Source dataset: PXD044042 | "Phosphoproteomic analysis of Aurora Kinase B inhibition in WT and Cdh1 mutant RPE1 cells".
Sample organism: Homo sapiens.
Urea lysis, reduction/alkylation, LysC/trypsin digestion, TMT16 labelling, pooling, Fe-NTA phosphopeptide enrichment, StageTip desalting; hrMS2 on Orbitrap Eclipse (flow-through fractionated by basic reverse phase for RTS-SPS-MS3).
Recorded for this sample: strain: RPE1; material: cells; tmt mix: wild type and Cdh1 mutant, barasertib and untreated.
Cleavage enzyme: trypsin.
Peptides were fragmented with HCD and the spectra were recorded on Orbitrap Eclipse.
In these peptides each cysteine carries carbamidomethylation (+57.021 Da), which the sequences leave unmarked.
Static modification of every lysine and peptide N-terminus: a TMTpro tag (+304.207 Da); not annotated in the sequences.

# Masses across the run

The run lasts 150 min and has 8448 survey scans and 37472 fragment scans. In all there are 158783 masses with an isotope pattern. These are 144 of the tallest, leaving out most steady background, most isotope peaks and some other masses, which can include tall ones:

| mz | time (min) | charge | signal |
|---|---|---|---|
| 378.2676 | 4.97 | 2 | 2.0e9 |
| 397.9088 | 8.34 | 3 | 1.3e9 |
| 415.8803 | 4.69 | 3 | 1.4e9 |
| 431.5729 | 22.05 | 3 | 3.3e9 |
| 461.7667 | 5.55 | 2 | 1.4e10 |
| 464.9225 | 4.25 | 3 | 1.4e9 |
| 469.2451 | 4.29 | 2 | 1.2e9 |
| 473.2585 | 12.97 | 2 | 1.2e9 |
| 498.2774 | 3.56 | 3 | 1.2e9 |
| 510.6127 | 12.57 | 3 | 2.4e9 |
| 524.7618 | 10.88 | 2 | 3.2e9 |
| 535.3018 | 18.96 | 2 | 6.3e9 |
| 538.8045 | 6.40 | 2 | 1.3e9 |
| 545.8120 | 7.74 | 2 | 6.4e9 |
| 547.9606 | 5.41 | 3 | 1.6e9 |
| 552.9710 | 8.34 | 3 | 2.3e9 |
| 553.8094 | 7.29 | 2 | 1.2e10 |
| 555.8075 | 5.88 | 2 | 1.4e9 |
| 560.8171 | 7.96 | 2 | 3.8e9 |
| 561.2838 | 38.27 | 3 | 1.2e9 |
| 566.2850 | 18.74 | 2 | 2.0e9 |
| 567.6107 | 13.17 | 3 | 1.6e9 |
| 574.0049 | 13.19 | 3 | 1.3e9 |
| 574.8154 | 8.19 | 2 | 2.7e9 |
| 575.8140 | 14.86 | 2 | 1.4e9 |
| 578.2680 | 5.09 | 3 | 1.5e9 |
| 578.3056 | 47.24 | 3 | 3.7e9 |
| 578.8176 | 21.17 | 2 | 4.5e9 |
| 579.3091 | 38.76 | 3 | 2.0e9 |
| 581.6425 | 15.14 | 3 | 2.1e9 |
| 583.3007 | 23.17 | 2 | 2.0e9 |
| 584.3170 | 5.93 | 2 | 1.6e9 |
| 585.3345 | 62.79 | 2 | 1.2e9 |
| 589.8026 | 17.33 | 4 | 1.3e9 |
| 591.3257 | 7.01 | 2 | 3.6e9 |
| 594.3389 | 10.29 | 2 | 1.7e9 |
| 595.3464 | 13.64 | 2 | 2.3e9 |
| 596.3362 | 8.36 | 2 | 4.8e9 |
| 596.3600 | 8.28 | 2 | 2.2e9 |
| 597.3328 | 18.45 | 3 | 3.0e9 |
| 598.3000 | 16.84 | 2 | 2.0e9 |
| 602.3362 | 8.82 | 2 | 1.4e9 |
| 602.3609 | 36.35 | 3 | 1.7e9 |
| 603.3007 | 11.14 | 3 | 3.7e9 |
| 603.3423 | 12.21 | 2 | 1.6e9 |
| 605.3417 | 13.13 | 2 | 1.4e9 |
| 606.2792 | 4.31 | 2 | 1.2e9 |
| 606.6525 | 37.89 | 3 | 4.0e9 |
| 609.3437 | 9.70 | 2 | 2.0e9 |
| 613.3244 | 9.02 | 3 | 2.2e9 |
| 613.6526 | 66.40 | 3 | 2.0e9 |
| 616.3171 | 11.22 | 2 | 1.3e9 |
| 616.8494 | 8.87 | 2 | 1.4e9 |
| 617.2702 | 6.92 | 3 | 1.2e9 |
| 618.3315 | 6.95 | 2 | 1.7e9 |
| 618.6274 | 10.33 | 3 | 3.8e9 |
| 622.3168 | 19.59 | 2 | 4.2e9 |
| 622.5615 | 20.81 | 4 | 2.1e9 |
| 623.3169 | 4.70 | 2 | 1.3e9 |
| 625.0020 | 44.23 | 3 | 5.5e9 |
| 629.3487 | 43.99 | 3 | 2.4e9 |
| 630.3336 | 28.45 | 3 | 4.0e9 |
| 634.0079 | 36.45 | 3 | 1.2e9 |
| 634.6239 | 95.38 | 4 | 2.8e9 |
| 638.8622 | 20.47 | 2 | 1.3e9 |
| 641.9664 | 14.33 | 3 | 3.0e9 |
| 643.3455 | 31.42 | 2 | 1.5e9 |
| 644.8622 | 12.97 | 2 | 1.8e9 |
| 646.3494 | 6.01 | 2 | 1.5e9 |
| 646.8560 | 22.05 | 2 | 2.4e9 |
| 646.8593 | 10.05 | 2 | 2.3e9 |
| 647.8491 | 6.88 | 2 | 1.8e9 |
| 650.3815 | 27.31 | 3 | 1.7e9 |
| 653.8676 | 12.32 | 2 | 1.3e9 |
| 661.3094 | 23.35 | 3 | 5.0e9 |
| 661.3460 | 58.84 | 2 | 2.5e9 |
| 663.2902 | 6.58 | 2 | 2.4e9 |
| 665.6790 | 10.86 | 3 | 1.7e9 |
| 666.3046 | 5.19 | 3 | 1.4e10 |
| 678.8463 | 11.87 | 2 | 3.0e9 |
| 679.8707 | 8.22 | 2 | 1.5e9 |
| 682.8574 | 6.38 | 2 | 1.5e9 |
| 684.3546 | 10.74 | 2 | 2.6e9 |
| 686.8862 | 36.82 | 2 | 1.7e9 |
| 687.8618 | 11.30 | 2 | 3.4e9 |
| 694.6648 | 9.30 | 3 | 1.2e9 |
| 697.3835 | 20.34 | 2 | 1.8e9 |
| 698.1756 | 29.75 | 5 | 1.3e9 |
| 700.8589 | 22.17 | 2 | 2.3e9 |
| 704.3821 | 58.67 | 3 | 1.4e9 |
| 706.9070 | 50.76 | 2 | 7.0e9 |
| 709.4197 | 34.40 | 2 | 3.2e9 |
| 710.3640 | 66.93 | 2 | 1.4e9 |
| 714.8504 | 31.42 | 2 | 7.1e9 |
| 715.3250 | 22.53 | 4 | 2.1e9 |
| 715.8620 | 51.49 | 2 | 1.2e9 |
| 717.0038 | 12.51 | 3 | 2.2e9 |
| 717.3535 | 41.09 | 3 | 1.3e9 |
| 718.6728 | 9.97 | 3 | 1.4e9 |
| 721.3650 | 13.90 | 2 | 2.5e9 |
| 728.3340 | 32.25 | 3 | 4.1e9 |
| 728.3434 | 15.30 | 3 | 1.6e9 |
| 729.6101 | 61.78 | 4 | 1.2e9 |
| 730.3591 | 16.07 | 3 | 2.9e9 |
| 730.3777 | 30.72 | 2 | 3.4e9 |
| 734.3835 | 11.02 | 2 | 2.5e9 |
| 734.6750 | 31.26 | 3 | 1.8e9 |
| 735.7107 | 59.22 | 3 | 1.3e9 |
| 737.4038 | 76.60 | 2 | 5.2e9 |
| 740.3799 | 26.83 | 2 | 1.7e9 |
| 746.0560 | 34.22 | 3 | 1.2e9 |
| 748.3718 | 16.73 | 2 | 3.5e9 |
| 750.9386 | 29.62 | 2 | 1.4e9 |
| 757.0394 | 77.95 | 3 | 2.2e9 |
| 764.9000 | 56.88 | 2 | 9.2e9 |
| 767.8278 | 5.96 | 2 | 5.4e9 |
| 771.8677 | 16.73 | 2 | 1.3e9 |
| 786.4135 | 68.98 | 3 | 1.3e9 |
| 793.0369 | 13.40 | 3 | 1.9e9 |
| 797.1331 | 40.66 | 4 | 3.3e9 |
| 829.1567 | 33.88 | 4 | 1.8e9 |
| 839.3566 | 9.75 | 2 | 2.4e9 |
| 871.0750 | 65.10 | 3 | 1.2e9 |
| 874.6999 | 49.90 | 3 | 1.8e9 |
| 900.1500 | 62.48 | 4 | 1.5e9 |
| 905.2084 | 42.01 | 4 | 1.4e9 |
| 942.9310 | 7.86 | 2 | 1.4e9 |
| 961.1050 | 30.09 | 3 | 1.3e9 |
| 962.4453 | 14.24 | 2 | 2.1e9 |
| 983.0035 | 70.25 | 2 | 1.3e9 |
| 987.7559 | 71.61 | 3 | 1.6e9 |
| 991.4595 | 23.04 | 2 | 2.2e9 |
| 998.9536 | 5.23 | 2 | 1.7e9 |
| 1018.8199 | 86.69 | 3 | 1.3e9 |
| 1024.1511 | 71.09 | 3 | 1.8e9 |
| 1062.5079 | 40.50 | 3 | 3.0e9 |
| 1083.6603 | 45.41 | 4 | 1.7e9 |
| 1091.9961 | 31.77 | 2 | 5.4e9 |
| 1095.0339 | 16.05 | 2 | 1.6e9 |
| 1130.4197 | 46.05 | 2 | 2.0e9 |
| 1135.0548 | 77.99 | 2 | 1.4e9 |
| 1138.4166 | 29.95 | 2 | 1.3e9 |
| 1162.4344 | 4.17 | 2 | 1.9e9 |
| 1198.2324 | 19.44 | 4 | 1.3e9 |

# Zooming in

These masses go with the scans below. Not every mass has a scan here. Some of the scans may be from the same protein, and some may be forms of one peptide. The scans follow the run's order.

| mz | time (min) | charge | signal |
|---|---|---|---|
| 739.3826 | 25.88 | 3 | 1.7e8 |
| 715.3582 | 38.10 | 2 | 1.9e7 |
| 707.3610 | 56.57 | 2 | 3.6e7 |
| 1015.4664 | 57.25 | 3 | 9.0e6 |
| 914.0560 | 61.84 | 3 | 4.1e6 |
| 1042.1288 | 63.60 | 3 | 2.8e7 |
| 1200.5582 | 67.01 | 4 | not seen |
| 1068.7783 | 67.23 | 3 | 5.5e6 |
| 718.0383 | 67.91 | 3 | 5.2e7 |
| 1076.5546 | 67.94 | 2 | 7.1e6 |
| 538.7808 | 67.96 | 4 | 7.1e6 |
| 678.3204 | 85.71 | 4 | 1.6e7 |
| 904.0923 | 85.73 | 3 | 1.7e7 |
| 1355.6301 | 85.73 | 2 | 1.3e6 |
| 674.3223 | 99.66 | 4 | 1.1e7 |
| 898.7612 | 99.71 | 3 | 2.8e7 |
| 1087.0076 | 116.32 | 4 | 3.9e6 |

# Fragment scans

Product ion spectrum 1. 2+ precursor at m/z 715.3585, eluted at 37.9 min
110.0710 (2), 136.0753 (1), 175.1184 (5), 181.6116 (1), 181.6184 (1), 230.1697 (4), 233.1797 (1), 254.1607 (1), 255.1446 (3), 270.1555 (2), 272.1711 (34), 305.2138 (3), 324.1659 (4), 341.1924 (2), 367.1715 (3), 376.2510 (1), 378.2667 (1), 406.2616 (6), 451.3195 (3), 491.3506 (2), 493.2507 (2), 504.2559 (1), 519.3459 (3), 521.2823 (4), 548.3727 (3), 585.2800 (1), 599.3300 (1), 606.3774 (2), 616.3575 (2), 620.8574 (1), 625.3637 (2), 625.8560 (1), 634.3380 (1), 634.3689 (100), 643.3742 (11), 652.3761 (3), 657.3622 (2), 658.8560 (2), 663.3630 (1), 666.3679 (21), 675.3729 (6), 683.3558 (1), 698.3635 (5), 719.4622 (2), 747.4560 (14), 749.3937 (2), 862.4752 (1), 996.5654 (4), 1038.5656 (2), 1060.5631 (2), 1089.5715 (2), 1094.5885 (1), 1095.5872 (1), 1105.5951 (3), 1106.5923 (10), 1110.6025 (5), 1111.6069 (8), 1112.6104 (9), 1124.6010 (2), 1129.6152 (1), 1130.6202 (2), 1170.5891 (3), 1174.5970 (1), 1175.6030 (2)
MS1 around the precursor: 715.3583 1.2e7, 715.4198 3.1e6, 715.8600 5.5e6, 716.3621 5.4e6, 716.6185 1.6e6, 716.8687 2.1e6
Putative peptide: TIDLPM[Oxidation]S[Phospho]PR
Certainty: firm
Peak labels: y1 at 175.1184, y2 at 272.1711, b1 at 406.2616, b2 at 519.3459, b3 at 634.3689, b4 at 747.4560, y2-H2O at 254.1607, y2-NH3 at 255.1446, y3-H3PO4 at 341.1924, y5-H3PO4 at 585.2800, y6-H3PO4 at 698.3635, b3-H2O at 616.3575, b7-H3PO4 at 1060.5631, a1 at 378.2667, a2 at 491.3506, a3 at 606.3774, a4 at 719.4622, prec-H3PO4²⁺ at 666.3679, prec-CH4SO²⁺ at 683.3558, cleaved tag at 305.2138

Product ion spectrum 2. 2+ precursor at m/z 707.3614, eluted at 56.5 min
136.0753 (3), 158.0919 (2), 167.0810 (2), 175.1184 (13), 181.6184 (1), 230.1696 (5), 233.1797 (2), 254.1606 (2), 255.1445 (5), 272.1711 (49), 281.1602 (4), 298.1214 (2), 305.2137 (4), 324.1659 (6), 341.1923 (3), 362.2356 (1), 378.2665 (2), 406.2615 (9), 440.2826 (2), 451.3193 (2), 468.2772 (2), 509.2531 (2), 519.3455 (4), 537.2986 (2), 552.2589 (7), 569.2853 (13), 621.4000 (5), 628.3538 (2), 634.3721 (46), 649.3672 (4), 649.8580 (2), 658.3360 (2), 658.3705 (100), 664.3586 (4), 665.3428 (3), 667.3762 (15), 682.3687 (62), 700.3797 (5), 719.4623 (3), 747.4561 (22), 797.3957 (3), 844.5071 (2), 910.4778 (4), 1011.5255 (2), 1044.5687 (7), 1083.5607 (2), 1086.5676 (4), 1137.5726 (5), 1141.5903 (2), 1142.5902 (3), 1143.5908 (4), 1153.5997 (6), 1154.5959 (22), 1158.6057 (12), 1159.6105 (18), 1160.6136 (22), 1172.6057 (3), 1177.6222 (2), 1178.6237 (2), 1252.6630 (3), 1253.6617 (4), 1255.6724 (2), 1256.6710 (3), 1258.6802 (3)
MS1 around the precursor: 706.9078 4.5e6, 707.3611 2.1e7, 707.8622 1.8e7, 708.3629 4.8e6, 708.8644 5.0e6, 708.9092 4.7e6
Compared with scan 1, the neutral mass is about 15.99 Da lighter. The peaks in common include scan 1's b1, b2, b3, b4, y1 and y2.
Putative peptide: TIDLPMS[Phospho]PR
Certainty: firm
Peak labels: y1 at 175.1184, y2 at 272.1711, b1 at 406.2615, b2 at 519.3455, b3 at 634.3721, b4 at 747.4561, b5 at 844.5071, y1-NH3 at 158.0919, y2-H2O at 254.1606, y2-NH3 at 255.1445, y3-H3PO4 at 341.1923, y5-H3PO4 at 569.2853, y6-H3PO4 at 682.3687, y7-H3PO4 at 797.3957, y8-H3PO4 at 910.4778, b7-H3PO4 at 1044.5687, a1 at 378.2665, a4 at 719.4623, prec-H3PO4²⁺ at 658.3705, cleaved tag at 305.2137

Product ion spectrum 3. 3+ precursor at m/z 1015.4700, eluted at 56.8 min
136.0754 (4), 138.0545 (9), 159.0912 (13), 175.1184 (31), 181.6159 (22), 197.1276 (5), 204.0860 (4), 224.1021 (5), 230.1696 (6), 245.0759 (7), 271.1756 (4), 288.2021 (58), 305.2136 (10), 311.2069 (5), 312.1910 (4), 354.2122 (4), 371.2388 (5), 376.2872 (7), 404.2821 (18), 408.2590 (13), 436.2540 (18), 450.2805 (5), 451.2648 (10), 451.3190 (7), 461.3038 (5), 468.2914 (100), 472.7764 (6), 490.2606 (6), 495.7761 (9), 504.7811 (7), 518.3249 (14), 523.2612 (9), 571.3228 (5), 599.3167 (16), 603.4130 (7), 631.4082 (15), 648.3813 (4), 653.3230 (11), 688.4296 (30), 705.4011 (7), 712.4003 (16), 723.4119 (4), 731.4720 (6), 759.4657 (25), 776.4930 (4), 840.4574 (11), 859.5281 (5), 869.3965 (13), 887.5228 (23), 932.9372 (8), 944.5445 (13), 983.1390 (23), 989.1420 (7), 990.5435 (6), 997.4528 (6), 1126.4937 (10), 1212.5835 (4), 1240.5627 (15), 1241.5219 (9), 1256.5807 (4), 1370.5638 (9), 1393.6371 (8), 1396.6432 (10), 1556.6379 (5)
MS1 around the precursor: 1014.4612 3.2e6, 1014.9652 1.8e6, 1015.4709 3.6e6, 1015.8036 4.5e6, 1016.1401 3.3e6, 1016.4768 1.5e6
Putative peptide: VGGLGAQGPSGSSEWEDEQSEYSDIR
Certainty: firm
Peak labels: y1 at 175.1184, y2 at 288.2021, y4 at 490.2606, y5 at 653.3230, y7 at 869.3965, y8 at 997.4528, y9 at 1126.4937, y10 at 1241.5219, y11 at 1370.5638, y12 at 1556.6379, b1 at 404.2821, b2 at 461.3038, b3 at 518.3249, b4 at 631.4082, b5 at 688.4296, b6 at 759.4657, b7 at 887.5228, b8 at 944.5445, y2-NH3 at 271.1756, a1 at 376.2872, a4 at 603.4130, a6 at 731.4720, a7 at 859.5281, internal ED at 245.0759, immonium Y at 136.0754, immonium W at 159.0912, cleaved tag at 305.2136

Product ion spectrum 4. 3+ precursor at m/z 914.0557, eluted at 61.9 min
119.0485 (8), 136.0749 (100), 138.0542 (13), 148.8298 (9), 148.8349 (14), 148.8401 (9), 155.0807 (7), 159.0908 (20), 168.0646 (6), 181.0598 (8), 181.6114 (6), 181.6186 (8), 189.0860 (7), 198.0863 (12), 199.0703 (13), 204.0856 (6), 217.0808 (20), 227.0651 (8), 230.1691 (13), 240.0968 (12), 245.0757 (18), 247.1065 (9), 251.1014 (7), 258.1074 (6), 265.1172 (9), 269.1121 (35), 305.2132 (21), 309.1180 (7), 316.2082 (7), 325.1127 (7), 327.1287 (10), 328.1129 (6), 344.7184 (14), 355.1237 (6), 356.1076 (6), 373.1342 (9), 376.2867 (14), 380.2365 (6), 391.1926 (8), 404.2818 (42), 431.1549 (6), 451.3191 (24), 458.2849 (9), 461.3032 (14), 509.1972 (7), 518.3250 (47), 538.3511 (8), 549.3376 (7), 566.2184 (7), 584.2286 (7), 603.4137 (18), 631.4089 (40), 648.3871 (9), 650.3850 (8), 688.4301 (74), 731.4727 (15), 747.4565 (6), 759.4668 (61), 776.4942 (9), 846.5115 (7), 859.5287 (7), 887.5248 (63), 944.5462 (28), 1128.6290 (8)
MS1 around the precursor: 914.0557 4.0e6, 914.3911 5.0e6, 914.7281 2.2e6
Putative peptide: VGGLGAQGPSGSSEWEDEQS[Phospho]EYS
Certainty: tentative
Not ruled out: VGGLGAQGPSGS[Phospho]SEWEDEQSEYS (speculative); VGGLGAQGPSGSS[Phospho]EWEDEQSEYS (speculative)
Too few site-determining ions to place the modification firmly.
Peak labels under the best match: y2 at 269.1121, b1 at 404.2818, b2 at 461.3032, b3 at 518.3250, b4 at 631.4089, b5 at 688.4301, b6 at 759.4668, b7 at 887.5248, b8 at 944.5462, b10 at 1128.6290, y2-H2O at 251.1014, a1 at 376.2867, a4 at 603.4137, a6 at 731.4727, a7 at 859.5287, internal GP at 155.0807, internal SE-CO at 189.0860, internal SE-H2O at 199.0703, internal SE at 217.0808, internal ED-H2O at 227.0651, internal EQ-H2O at 240.0968, internal ED at 245.0757, internal EQ at 258.1074, internal DEQ-H2O at 355.1237, internal DEQ at 373.1342, internal WED at 431.1549, immonium Y at 136.0749, immonium W at 159.0908, cleaved tag at 305.2132

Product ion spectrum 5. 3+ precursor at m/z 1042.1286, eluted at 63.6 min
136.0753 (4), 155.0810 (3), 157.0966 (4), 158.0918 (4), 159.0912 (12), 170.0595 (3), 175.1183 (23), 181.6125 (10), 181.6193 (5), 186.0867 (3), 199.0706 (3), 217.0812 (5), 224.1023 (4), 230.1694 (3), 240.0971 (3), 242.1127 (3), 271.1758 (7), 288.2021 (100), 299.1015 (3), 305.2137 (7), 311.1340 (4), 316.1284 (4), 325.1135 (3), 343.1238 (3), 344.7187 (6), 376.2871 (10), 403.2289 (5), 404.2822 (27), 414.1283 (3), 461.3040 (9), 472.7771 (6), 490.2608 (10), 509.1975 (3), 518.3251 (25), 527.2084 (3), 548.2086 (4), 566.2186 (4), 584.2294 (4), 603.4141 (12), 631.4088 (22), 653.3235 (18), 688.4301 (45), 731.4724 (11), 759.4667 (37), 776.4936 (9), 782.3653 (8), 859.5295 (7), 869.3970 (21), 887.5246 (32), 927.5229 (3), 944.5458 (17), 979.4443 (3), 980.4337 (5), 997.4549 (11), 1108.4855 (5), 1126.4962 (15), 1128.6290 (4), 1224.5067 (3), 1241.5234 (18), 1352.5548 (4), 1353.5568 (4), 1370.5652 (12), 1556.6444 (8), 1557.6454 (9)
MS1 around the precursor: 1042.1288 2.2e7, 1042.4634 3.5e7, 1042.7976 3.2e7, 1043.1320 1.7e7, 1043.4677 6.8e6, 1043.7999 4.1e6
Relative to scan 3, this peptide measures about 79.98 Da heavier. Recurring here: scan 3's y4, y5, y7, y8, y9, y10, y11 and y12.
Putative peptide: VGGLGAQGPSGS[Phospho]SEWEDEQSEYSDIR
Certainty: tentative
Not ruled out: VGGLGAQGPSGSS[Phospho]EWEDEQSEYSDIR (tentative)
Too few site-determining ions to place the modification firmly.
Peak labels under the best match: y1 at 175.1183, y2 at 288.2021, y3 at 403.2289, y4 at 490.2608, y5 at 653.3235, y6 at 782.3653, y7 at 869.3970, y8 at 997.4549, y9 at 1126.4962, y10 at 1241.5234, y11 at 1370.5652, y12 at 1556.6444, b1 at 404.2822, b2 at 461.3040, b3 at 518.3251, b4 at 631.4088, b5 at 688.4301, b6 at 759.4667, b7 at 887.5246, b8 at 944.5458, b10 at 1128.6290, y1-NH3 at 158.0918, y2-NH3 at 271.1758, y8-H2O at 979.4443, y8-NH3 at 980.4337, y9-H2O at 1108.4855, y10-NH3 at 1224.5067, y11-H2O at 1352.5548, b8-NH3 at 927.5229, a1 at 376.2871, a4 at 603.4141, a6 at 731.4724, a7 at 859.5295, internal GP at 155.0810, internal QG at 186.0867, internal SE-H2O at 199.0706, internal SE at 217.0812, internal GPS-H2O at 224.1023, internal GPS at 242.1127, internal EW at 316.1284, immonium Y at 136.0753, immonium W at 159.0912, cleaved tag at 305.2137, y11-H2O isotope at 1353.5568, y12 isotope at 1557.6454

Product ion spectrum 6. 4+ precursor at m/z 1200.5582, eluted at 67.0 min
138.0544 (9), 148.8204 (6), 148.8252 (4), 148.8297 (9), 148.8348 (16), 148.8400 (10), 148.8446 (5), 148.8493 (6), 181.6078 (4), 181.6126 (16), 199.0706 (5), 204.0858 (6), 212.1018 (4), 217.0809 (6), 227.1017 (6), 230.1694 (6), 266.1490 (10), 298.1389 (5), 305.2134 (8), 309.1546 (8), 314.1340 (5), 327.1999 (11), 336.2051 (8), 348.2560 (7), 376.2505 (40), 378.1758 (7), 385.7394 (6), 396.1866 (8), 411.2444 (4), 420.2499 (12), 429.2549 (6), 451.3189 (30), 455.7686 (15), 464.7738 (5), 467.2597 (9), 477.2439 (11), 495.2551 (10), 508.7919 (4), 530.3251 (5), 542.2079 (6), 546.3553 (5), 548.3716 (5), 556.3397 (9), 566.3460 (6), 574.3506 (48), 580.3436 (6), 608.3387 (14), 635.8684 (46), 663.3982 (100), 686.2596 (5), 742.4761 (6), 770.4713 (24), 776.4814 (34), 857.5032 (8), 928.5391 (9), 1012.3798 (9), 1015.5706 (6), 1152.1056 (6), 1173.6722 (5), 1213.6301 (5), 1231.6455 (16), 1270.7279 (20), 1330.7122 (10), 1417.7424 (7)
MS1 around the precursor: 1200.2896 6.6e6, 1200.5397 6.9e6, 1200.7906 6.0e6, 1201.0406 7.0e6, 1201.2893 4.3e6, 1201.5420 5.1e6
Putative peptide: APTPVSASSEVSPESQEDSET[Phospho]PAEEDSGSEQPPNSVLPDK
Certainty: speculative
Not ruled out: APTPVSASSEVSPES[Phospho]QEDSETPAEEDSGSEQPPNSVLPDK (speculative); APTPVSASSEVSPESQEDS[Phospho]ETPAEEDSGSEQPPNSVLPDK (speculative); APTPVSASSEVSPESQEDSETPAEEDS[Phospho]GSEQPPNSVLPDK (speculative)
Too few site-determining ions to place the modification firmly.
Peak labels under the best match: y1 at 451.3189, y2 at 566.3460, y3 at 663.3982, y4 at 776.4814, y8 at 1173.6722, y9 at 1270.7279, y9²⁺ at 635.8684, b1 at 376.2505, b3 at 574.3506, b5 at 770.4713, b6 at 857.5032, b7 at 928.5391, b8 at 1015.5706, b10 at 1231.6455, b11 at 1330.7122, b12 at 1417.7424, b3-H2O at 556.3397, b10-H2O at 1213.6301, a1 at 348.2560, a3 at 546.3553, a5 at 742.4761, internal SE-H2O at 199.0706, internal PN at 212.1018, internal SE at 217.0809, internal PE at 227.1017, internal PAE at 298.1389, internal PPN at 309.1546, internal SPE at 314.1340, internal PPNS at 396.1866, internal PPNSV at 495.2551, internal PAEED at 542.2079, internal PPNSVL at 608.3387, internal PESQED at 686.2596, cleaved tag at 305.2134

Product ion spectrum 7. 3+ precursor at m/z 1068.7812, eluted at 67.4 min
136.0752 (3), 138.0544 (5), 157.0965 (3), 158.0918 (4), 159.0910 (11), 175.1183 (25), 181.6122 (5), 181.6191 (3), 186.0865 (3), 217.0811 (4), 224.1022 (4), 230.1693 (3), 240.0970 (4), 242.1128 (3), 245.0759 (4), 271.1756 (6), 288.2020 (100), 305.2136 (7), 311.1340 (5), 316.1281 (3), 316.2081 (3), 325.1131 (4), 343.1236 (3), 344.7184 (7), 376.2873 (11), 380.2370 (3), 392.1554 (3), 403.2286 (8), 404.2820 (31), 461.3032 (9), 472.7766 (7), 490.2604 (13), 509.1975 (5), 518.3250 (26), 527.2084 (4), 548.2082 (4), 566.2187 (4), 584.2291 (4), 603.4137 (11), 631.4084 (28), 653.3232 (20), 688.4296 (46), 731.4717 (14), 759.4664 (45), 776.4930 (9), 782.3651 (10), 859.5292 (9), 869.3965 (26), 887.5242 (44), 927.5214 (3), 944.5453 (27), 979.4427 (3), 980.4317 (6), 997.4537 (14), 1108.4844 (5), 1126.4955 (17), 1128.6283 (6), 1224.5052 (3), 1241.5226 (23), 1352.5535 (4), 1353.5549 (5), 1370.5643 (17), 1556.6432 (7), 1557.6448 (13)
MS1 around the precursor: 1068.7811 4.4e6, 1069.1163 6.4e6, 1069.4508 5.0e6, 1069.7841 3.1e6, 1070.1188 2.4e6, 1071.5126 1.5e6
Compared with scan 3, the neutral mass is about 159.93 Da heavier. The peaks in common include that scan's y4, y5, y7, y8, y9, y10, y11 and y12.
Putative peptide: VGGLGAQGPSGS[Phospho]S[Phospho]EWEDEQSEYSDIR
Certainty: fair
Not ruled out: VGGLGAQGPS[Phospho]GSS[Phospho]EWEDEQSEYSDIR (speculative); VGGLGAQGPS[Phospho]GS[Phospho]SEWEDEQSEYSDIR (speculative)
Too few site-determining ions to place the modification firmly.
Peak labels under the best match: y1 at 175.1183, y2 at 288.2020, y3 at 403.2286, y4 at 490.2604, y5 at 653.3232, y6 at 782.3651, y7 at 869.3965, y8 at 997.4537, y9 at 1126.4955, y10 at 1241.5226, y11 at 1370.5643, y12 at 1556.6432, b1 at 404.2820, b2 at 461.3032, b3 at 518.3250, b4 at 631.4084, b5 at 688.4296, b6 at 759.4664, b7 at 887.5242, b8 at 944.5453, b10 at 1128.6283, y1-NH3 at 158.0918, y2-NH3 at 271.1756, y8-H2O at 979.4427, y8-NH3 at 980.4317, y9-H2O at 1108.4844, y10-NH3 at 1224.5052, y11-H2O at 1352.5535, b8-NH3 at 927.5214, a1 at 376.2873, a4 at 603.4137, a6 at 731.4717, a7 at 859.5292, internal QG at 186.0865, internal SE at 217.0811, internal GPS-H2O at 224.1022, internal GPS at 242.1128, internal ED at 245.0759, internal EW at 316.1281, immonium Y at 136.0752, immonium W at 159.0910, cleaved tag at 305.2136, y11-H2O isotope at 1353.5549, y12 isotope at 1557.6448

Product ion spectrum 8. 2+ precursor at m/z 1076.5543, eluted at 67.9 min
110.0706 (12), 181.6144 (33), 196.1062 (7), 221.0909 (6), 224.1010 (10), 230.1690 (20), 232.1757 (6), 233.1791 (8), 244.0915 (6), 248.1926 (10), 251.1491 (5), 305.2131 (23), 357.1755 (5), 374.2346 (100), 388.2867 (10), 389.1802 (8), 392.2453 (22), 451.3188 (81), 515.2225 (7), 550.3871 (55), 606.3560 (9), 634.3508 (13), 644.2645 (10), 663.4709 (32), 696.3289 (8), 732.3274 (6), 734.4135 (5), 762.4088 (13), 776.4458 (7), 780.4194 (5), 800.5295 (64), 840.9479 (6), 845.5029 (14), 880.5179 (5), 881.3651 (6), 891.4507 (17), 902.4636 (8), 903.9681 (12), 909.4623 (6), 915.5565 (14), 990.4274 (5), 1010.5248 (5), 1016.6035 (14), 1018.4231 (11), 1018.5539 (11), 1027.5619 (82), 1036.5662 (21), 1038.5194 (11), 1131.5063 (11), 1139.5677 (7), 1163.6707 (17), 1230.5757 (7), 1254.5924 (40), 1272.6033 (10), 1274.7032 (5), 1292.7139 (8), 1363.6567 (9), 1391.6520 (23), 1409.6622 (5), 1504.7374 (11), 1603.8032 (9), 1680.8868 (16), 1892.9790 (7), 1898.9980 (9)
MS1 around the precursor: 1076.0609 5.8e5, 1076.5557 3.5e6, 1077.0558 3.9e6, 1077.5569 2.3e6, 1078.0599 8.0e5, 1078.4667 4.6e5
Putative peptide: S[Phospho]PYQEFTDHLVK
Certainty: firm
Peak labels: y1 at 451.3188, y2 at 550.3871, y3 at 663.4709, y4 at 800.5295, y5 at 915.5565, y6 at 1016.6035, y7 at 1163.6707, y8 at 1292.7139, y11 at 1680.8868, y11²⁺ at 840.9479, b3 at 732.3274, y8-H2O at 1274.7032, b3-H3PO4 at 634.3508, b4-H3PO4 at 762.4088, b5-H3PO4 at 891.4507, b6-H3PO4 at 1038.5194, b7-H3PO4 at 1139.5677, b8-H3PO4 at 1254.5924, b9-H3PO4 at 1391.6520, b9-H3PO4²⁺ at 696.3289, b10-H3PO4 at 1504.7374, b11-H3PO4 at 1603.8032, prec-H3PO4²⁺ at 1027.5619, internal HL at 251.1491, internal PYQ at 389.1802, immonium H at 110.0706, cleaved tag at 305.2131

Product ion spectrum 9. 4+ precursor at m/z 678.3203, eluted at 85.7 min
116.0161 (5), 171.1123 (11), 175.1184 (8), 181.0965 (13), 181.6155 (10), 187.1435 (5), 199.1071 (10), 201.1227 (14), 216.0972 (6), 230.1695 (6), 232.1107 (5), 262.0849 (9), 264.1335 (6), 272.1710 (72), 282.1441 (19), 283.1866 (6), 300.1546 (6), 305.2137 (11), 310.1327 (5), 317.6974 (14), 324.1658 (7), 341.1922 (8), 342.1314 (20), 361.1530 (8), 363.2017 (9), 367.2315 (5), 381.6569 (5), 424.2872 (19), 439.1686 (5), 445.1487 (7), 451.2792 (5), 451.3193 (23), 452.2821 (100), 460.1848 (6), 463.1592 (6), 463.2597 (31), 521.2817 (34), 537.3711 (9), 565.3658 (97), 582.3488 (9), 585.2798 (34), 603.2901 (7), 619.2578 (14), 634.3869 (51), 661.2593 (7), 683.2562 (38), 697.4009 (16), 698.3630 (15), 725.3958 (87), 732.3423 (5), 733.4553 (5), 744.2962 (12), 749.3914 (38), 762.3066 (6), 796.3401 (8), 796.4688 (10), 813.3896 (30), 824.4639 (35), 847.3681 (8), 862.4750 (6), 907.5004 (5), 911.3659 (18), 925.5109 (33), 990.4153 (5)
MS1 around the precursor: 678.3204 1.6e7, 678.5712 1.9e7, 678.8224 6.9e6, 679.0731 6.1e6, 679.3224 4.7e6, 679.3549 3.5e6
Putative peptide: FICVTPTTCSNTIDLPM[Oxidation]S[Phospho]PR
Certainty: firm
Peak labels: y1 at 175.1184, y2 at 272.1710, y3 at 439.1686, y5 at 683.2562, y5²⁺ at 342.1314, y6 at 796.3401, y7 at 911.3659, b1 at 452.2821, b2 at 565.3658, b3 at 725.3958, b4 at 824.4639, b5 at 925.5109, y3-H3PO4 at 341.1922, y5-H3PO4 at 585.2798, y5-CH4SO at 619.2578, y5-CH4SO²⁺ at 310.1327, y6-H3PO4 at 698.3630, y6-CH4SO at 732.3423, y7-H3PO4 at 813.3896, y7-CH4SO at 847.3681, b5-H2O at 907.5004, a1 at 424.2872, a2 at 537.3711, a3 at 697.4009, a4 at 796.4688, internal TP-CO at 171.1123, internal TP-H2O at 181.0965, internal TP at 199.1071, internal VT at 201.1227, internal NT at 216.0972, internal TC at 262.0849, internal TPT-H2O at 282.1441, internal TPT at 300.1546, internal CVT at 361.1530, internal PTTC at 460.1848, internal TCSN at 463.1592, internal PTTCSN at 661.2593, cleaved tag at 305.2137

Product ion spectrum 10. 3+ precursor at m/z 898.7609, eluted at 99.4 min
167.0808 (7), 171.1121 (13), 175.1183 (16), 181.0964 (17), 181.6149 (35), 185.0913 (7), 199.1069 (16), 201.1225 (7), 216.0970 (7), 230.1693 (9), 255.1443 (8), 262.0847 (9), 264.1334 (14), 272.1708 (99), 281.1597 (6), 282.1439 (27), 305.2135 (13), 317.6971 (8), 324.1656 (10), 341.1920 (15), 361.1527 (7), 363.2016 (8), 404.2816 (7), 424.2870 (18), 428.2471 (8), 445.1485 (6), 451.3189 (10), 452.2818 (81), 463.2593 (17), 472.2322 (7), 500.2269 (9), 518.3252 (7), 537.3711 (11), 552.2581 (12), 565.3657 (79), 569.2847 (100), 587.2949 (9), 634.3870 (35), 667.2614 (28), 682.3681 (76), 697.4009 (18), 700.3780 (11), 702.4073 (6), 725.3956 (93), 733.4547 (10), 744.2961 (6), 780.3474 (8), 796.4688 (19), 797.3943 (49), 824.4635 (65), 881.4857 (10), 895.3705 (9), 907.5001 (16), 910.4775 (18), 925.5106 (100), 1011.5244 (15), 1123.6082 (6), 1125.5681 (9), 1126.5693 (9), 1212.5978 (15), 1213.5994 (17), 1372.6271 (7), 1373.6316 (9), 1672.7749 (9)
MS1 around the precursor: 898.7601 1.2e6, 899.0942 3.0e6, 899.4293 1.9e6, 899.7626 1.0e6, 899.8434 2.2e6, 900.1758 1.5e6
Relative to scan 9, this peptide measures about 15.99 Da lighter. Shared peaks include scan 9's b1, b2, b3, b4, b5, y1 and y2. Moved by the same mass: that scan's y5 to 667.2614, y6 to 780.3474, y7 to 895.3705.
Putative peptide: FICVTPTTCSNTIDLPMS[Phospho]PR
Certainty: firm
Peak labels: y1 at 175.1183, y2 at 272.1708, y5 at 667.2614, y6 at 780.3474, y7 at 895.3705, b1 at 452.2818, b2 at 565.3657, b3 at 725.3956, b4 at 824.4635, b5 at 925.5106, b7 at 1123.6082, y2-NH3 at 255.1443, y3-H3PO4 at 341.1920, y4-H3PO4 at 472.2322, y5-H3PO4 at 569.2847, y6-H3PO4 at 682.3681, y7-H3PO4 at 797.3943, y8-H3PO4 at 910.4775, y9-H3PO4 at 1011.5244, y10-H3PO4 at 1125.5681, y11-H3PO4 at 1212.5978, y12-H3PO4 at 1372.6271, b5-H2O at 907.5001, a1 at 424.2870, a2 at 537.3711, a3 at 697.4009, a4 at 796.4688, internal TP-CO at 171.1121, internal TP-H2O at 181.0964, internal TP at 199.1069, internal VT at 201.1225, internal NT at 216.0970, internal TC at 262.0847, internal CVT at 361.1527, cleaved tag at 305.2135, y10-H3PO4 isotope at 1126.5693, y11-H3PO4 isotope at 1213.5994, y12-H3PO4 isotope at 1373.6316

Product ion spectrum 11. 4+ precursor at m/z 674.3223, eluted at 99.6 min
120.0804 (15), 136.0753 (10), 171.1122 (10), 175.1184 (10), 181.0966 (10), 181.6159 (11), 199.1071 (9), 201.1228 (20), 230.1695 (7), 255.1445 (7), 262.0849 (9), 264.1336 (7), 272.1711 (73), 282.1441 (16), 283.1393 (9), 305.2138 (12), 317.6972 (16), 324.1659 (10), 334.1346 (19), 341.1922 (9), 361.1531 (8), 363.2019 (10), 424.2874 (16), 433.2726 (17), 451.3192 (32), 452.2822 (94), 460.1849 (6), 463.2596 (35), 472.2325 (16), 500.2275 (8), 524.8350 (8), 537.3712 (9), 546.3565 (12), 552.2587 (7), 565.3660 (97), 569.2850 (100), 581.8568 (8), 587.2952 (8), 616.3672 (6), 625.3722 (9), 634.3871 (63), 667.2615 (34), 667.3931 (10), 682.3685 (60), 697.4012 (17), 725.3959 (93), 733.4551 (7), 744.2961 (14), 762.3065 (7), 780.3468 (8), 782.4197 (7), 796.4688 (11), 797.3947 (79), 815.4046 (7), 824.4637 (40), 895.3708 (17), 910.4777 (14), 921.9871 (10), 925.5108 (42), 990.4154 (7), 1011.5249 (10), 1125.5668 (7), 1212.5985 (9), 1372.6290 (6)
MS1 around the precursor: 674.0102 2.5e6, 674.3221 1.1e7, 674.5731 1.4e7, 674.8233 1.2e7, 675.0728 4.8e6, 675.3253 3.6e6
The same neutral mass as scan 10, at another charge and at about the same time. The peaks in common include that scan's b3, b4, b5, y1, y2, y5, y6 and y7.
Putative peptide: FICVTPTTCSNTIDLPMS[Phospho]PR
Certainty: firm
Peak labels: y1 at 175.1184, y2 at 272.1711, y5 at 667.2615, y5²⁺ at 334.1346, y6 at 780.3468, y7 at 895.3708, b1 at 452.2822, b2 at 565.3660, b3 at 725.3959, b4 at 824.4637, b5 at 925.5108, y2-NH3 at 255.1445, y3-H3PO4 at 341.1922, y4-H3PO4 at 472.2325, y5-H3PO4 at 569.2850, y6-H3PO4 at 682.3685, y7-H3PO4 at 797.3947, y8-H3PO4 at 910.4777, y9-H3PO4 at 1011.5249, y10-H3PO4 at 1125.5668, y11-H3PO4 at 1212.5985, y12-H3PO4 at 1372.6290, a1 at 424.2874, a2 at 537.3712, a3 at 697.4012, a4 at 796.4688, internal TP-CO at 171.1122, internal TP-H2O at 181.0966, internal TP at 199.1071, internal VT at 201.1228, internal TC at 262.0849, internal CVT at 361.1531, internal PTTC at 460.1849, immonium F at 120.0804, cleaved tag at 305.2138

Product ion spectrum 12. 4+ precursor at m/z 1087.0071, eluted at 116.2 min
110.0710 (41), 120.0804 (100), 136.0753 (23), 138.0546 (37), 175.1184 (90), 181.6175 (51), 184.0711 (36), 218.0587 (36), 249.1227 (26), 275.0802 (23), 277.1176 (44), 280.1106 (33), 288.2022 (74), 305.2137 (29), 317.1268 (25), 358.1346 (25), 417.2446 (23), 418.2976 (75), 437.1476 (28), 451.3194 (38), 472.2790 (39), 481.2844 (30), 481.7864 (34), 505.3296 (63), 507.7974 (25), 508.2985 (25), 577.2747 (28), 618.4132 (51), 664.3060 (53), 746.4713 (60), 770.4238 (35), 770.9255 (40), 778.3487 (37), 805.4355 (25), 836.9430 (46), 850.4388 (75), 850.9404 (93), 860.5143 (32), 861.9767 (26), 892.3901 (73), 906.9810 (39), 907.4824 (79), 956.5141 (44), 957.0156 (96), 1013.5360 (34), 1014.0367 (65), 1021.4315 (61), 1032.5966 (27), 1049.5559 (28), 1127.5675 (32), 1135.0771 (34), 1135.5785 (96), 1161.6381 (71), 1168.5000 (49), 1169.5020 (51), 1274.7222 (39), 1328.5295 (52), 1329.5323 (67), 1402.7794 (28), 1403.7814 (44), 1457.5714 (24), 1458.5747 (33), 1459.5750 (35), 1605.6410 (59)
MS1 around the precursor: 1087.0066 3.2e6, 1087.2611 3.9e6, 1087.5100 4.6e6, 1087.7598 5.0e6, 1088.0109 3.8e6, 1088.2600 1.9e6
Putative peptide: LSLQNTAEIQHCLVNAGDVGCGVFECFENNSCEIR
Certainty: firm
Peak labels: y1 at 175.1184, y2 at 288.2022, y3 at 417.2446, y4 at 577.2747, y5 at 664.3060, y6 at 778.3487, y7 at 892.3901, y8 at 1021.4315, y9 at 1168.5000, y10 at 1328.5295, y11 at 1457.5714, b1 at 418.2976, b2 at 505.3296, b3 at 618.4132, b4 at 746.4713, b5 at 860.5143, b7 at 1032.5966, b8 at 1161.6381, b9 at 1274.7222, b10 at 1402.7794, b11²⁺ at 770.4238, b12²⁺ at 850.4388, b13²⁺ at 906.9810, b14²⁺ at 956.5141, b15²⁺ at 1013.5360, b18²⁺ at 1135.0771, internal GC at 218.0587, internal FE-CO at 249.1227, internal GCG at 275.0802, internal FE at 277.1176, internal VGC at 317.1268, internal ENN at 358.1346, internal FEC at 437.1476, immonium H at 110.0710, immonium F at 120.0804, cleaved tag at 305.2137, b11²⁺ isotope at 770.9255, b12²⁺ isotope at 850.9404, b13²⁺ isotope at 907.4824, b14²⁺ isotope at 957.0156, b15²⁺ isotope at 1014.0367, y9 isotope at 1169.5020, y10 isotope at 1329.5323, b10 isotope at 1403.7814, y11 isotope at 1458.5747, y11 2nd isotope at 1459.5750

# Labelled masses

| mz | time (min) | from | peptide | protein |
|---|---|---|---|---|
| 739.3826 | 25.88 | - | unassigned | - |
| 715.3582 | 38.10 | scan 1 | TIDLPM[Oxidation]S[Phospho]PR | STAT3 |
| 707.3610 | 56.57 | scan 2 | TIDLPMS[Phospho]PR | STAT3 |
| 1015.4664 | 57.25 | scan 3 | VGGLGAQGPSGSSEWEDEQSEYSDIR | STC2 |
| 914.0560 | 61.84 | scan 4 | VGGLGAQGPSGSSEWEDEQS[Phospho]EYS (site uncertain) | STC2 |
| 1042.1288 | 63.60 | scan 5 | VGGLGAQGPSGS[Phospho]SEWEDEQSEYSDIR (site uncertain) | STC2 |
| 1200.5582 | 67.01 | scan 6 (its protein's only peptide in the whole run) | APTPVSASSEVSPESQEDSET[Phospho]PAEEDSGSEQPPNSVLPDK (only a guess) | PLEKHO2, if the peptide is right (rests on one peptide) |
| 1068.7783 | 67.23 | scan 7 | VGGLGAQGPSGS[Phospho]S[Phospho]EWEDEQSEYSDIR (site uncertain) | STC2 |
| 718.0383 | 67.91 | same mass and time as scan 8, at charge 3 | S[Phospho]PYQEFTDHLVK | RPS2 |
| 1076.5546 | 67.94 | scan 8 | S[Phospho]PYQEFTDHLVK | RPS2 |
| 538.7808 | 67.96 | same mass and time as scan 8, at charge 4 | S[Phospho]PYQEFTDHLVK | RPS2 |
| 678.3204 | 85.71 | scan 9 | FICVTPTTCSNTIDLPM[Oxidation]S[Phospho]PR | STAT3 |
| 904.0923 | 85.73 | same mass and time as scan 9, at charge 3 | FICVTPTTCSNTIDLPM[Oxidation]S[Phospho]PR | STAT3 |
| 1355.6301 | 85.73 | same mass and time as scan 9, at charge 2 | FICVTPTTCSNTIDLPM[Oxidation]S[Phospho]PR | STAT3 |
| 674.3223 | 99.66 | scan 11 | FICVTPTTCSNTIDLPMS[Phospho]PR | STAT3 |
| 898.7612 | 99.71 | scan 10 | FICVTPTTCSNTIDLPMS[Phospho]PR | STAT3 |
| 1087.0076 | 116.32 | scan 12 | LSLQNTAEIQHCLVNAGDVGCGVFECFENNSCEIR | STC2 |

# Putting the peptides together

- Scans 1, 2, 9, 10 and 11: 2 peptides of Signal transducer and activator of transcription 3 (STAT3, P40763). These scans cover residues 710-729 of its 770 residues.
- Scans 3, 4, 5, 7 and 12: 3 peptides of Stanniocalcin-2 (STC2, O76061). These scans cover residues 45-79 and 276-301 of its 302 residues.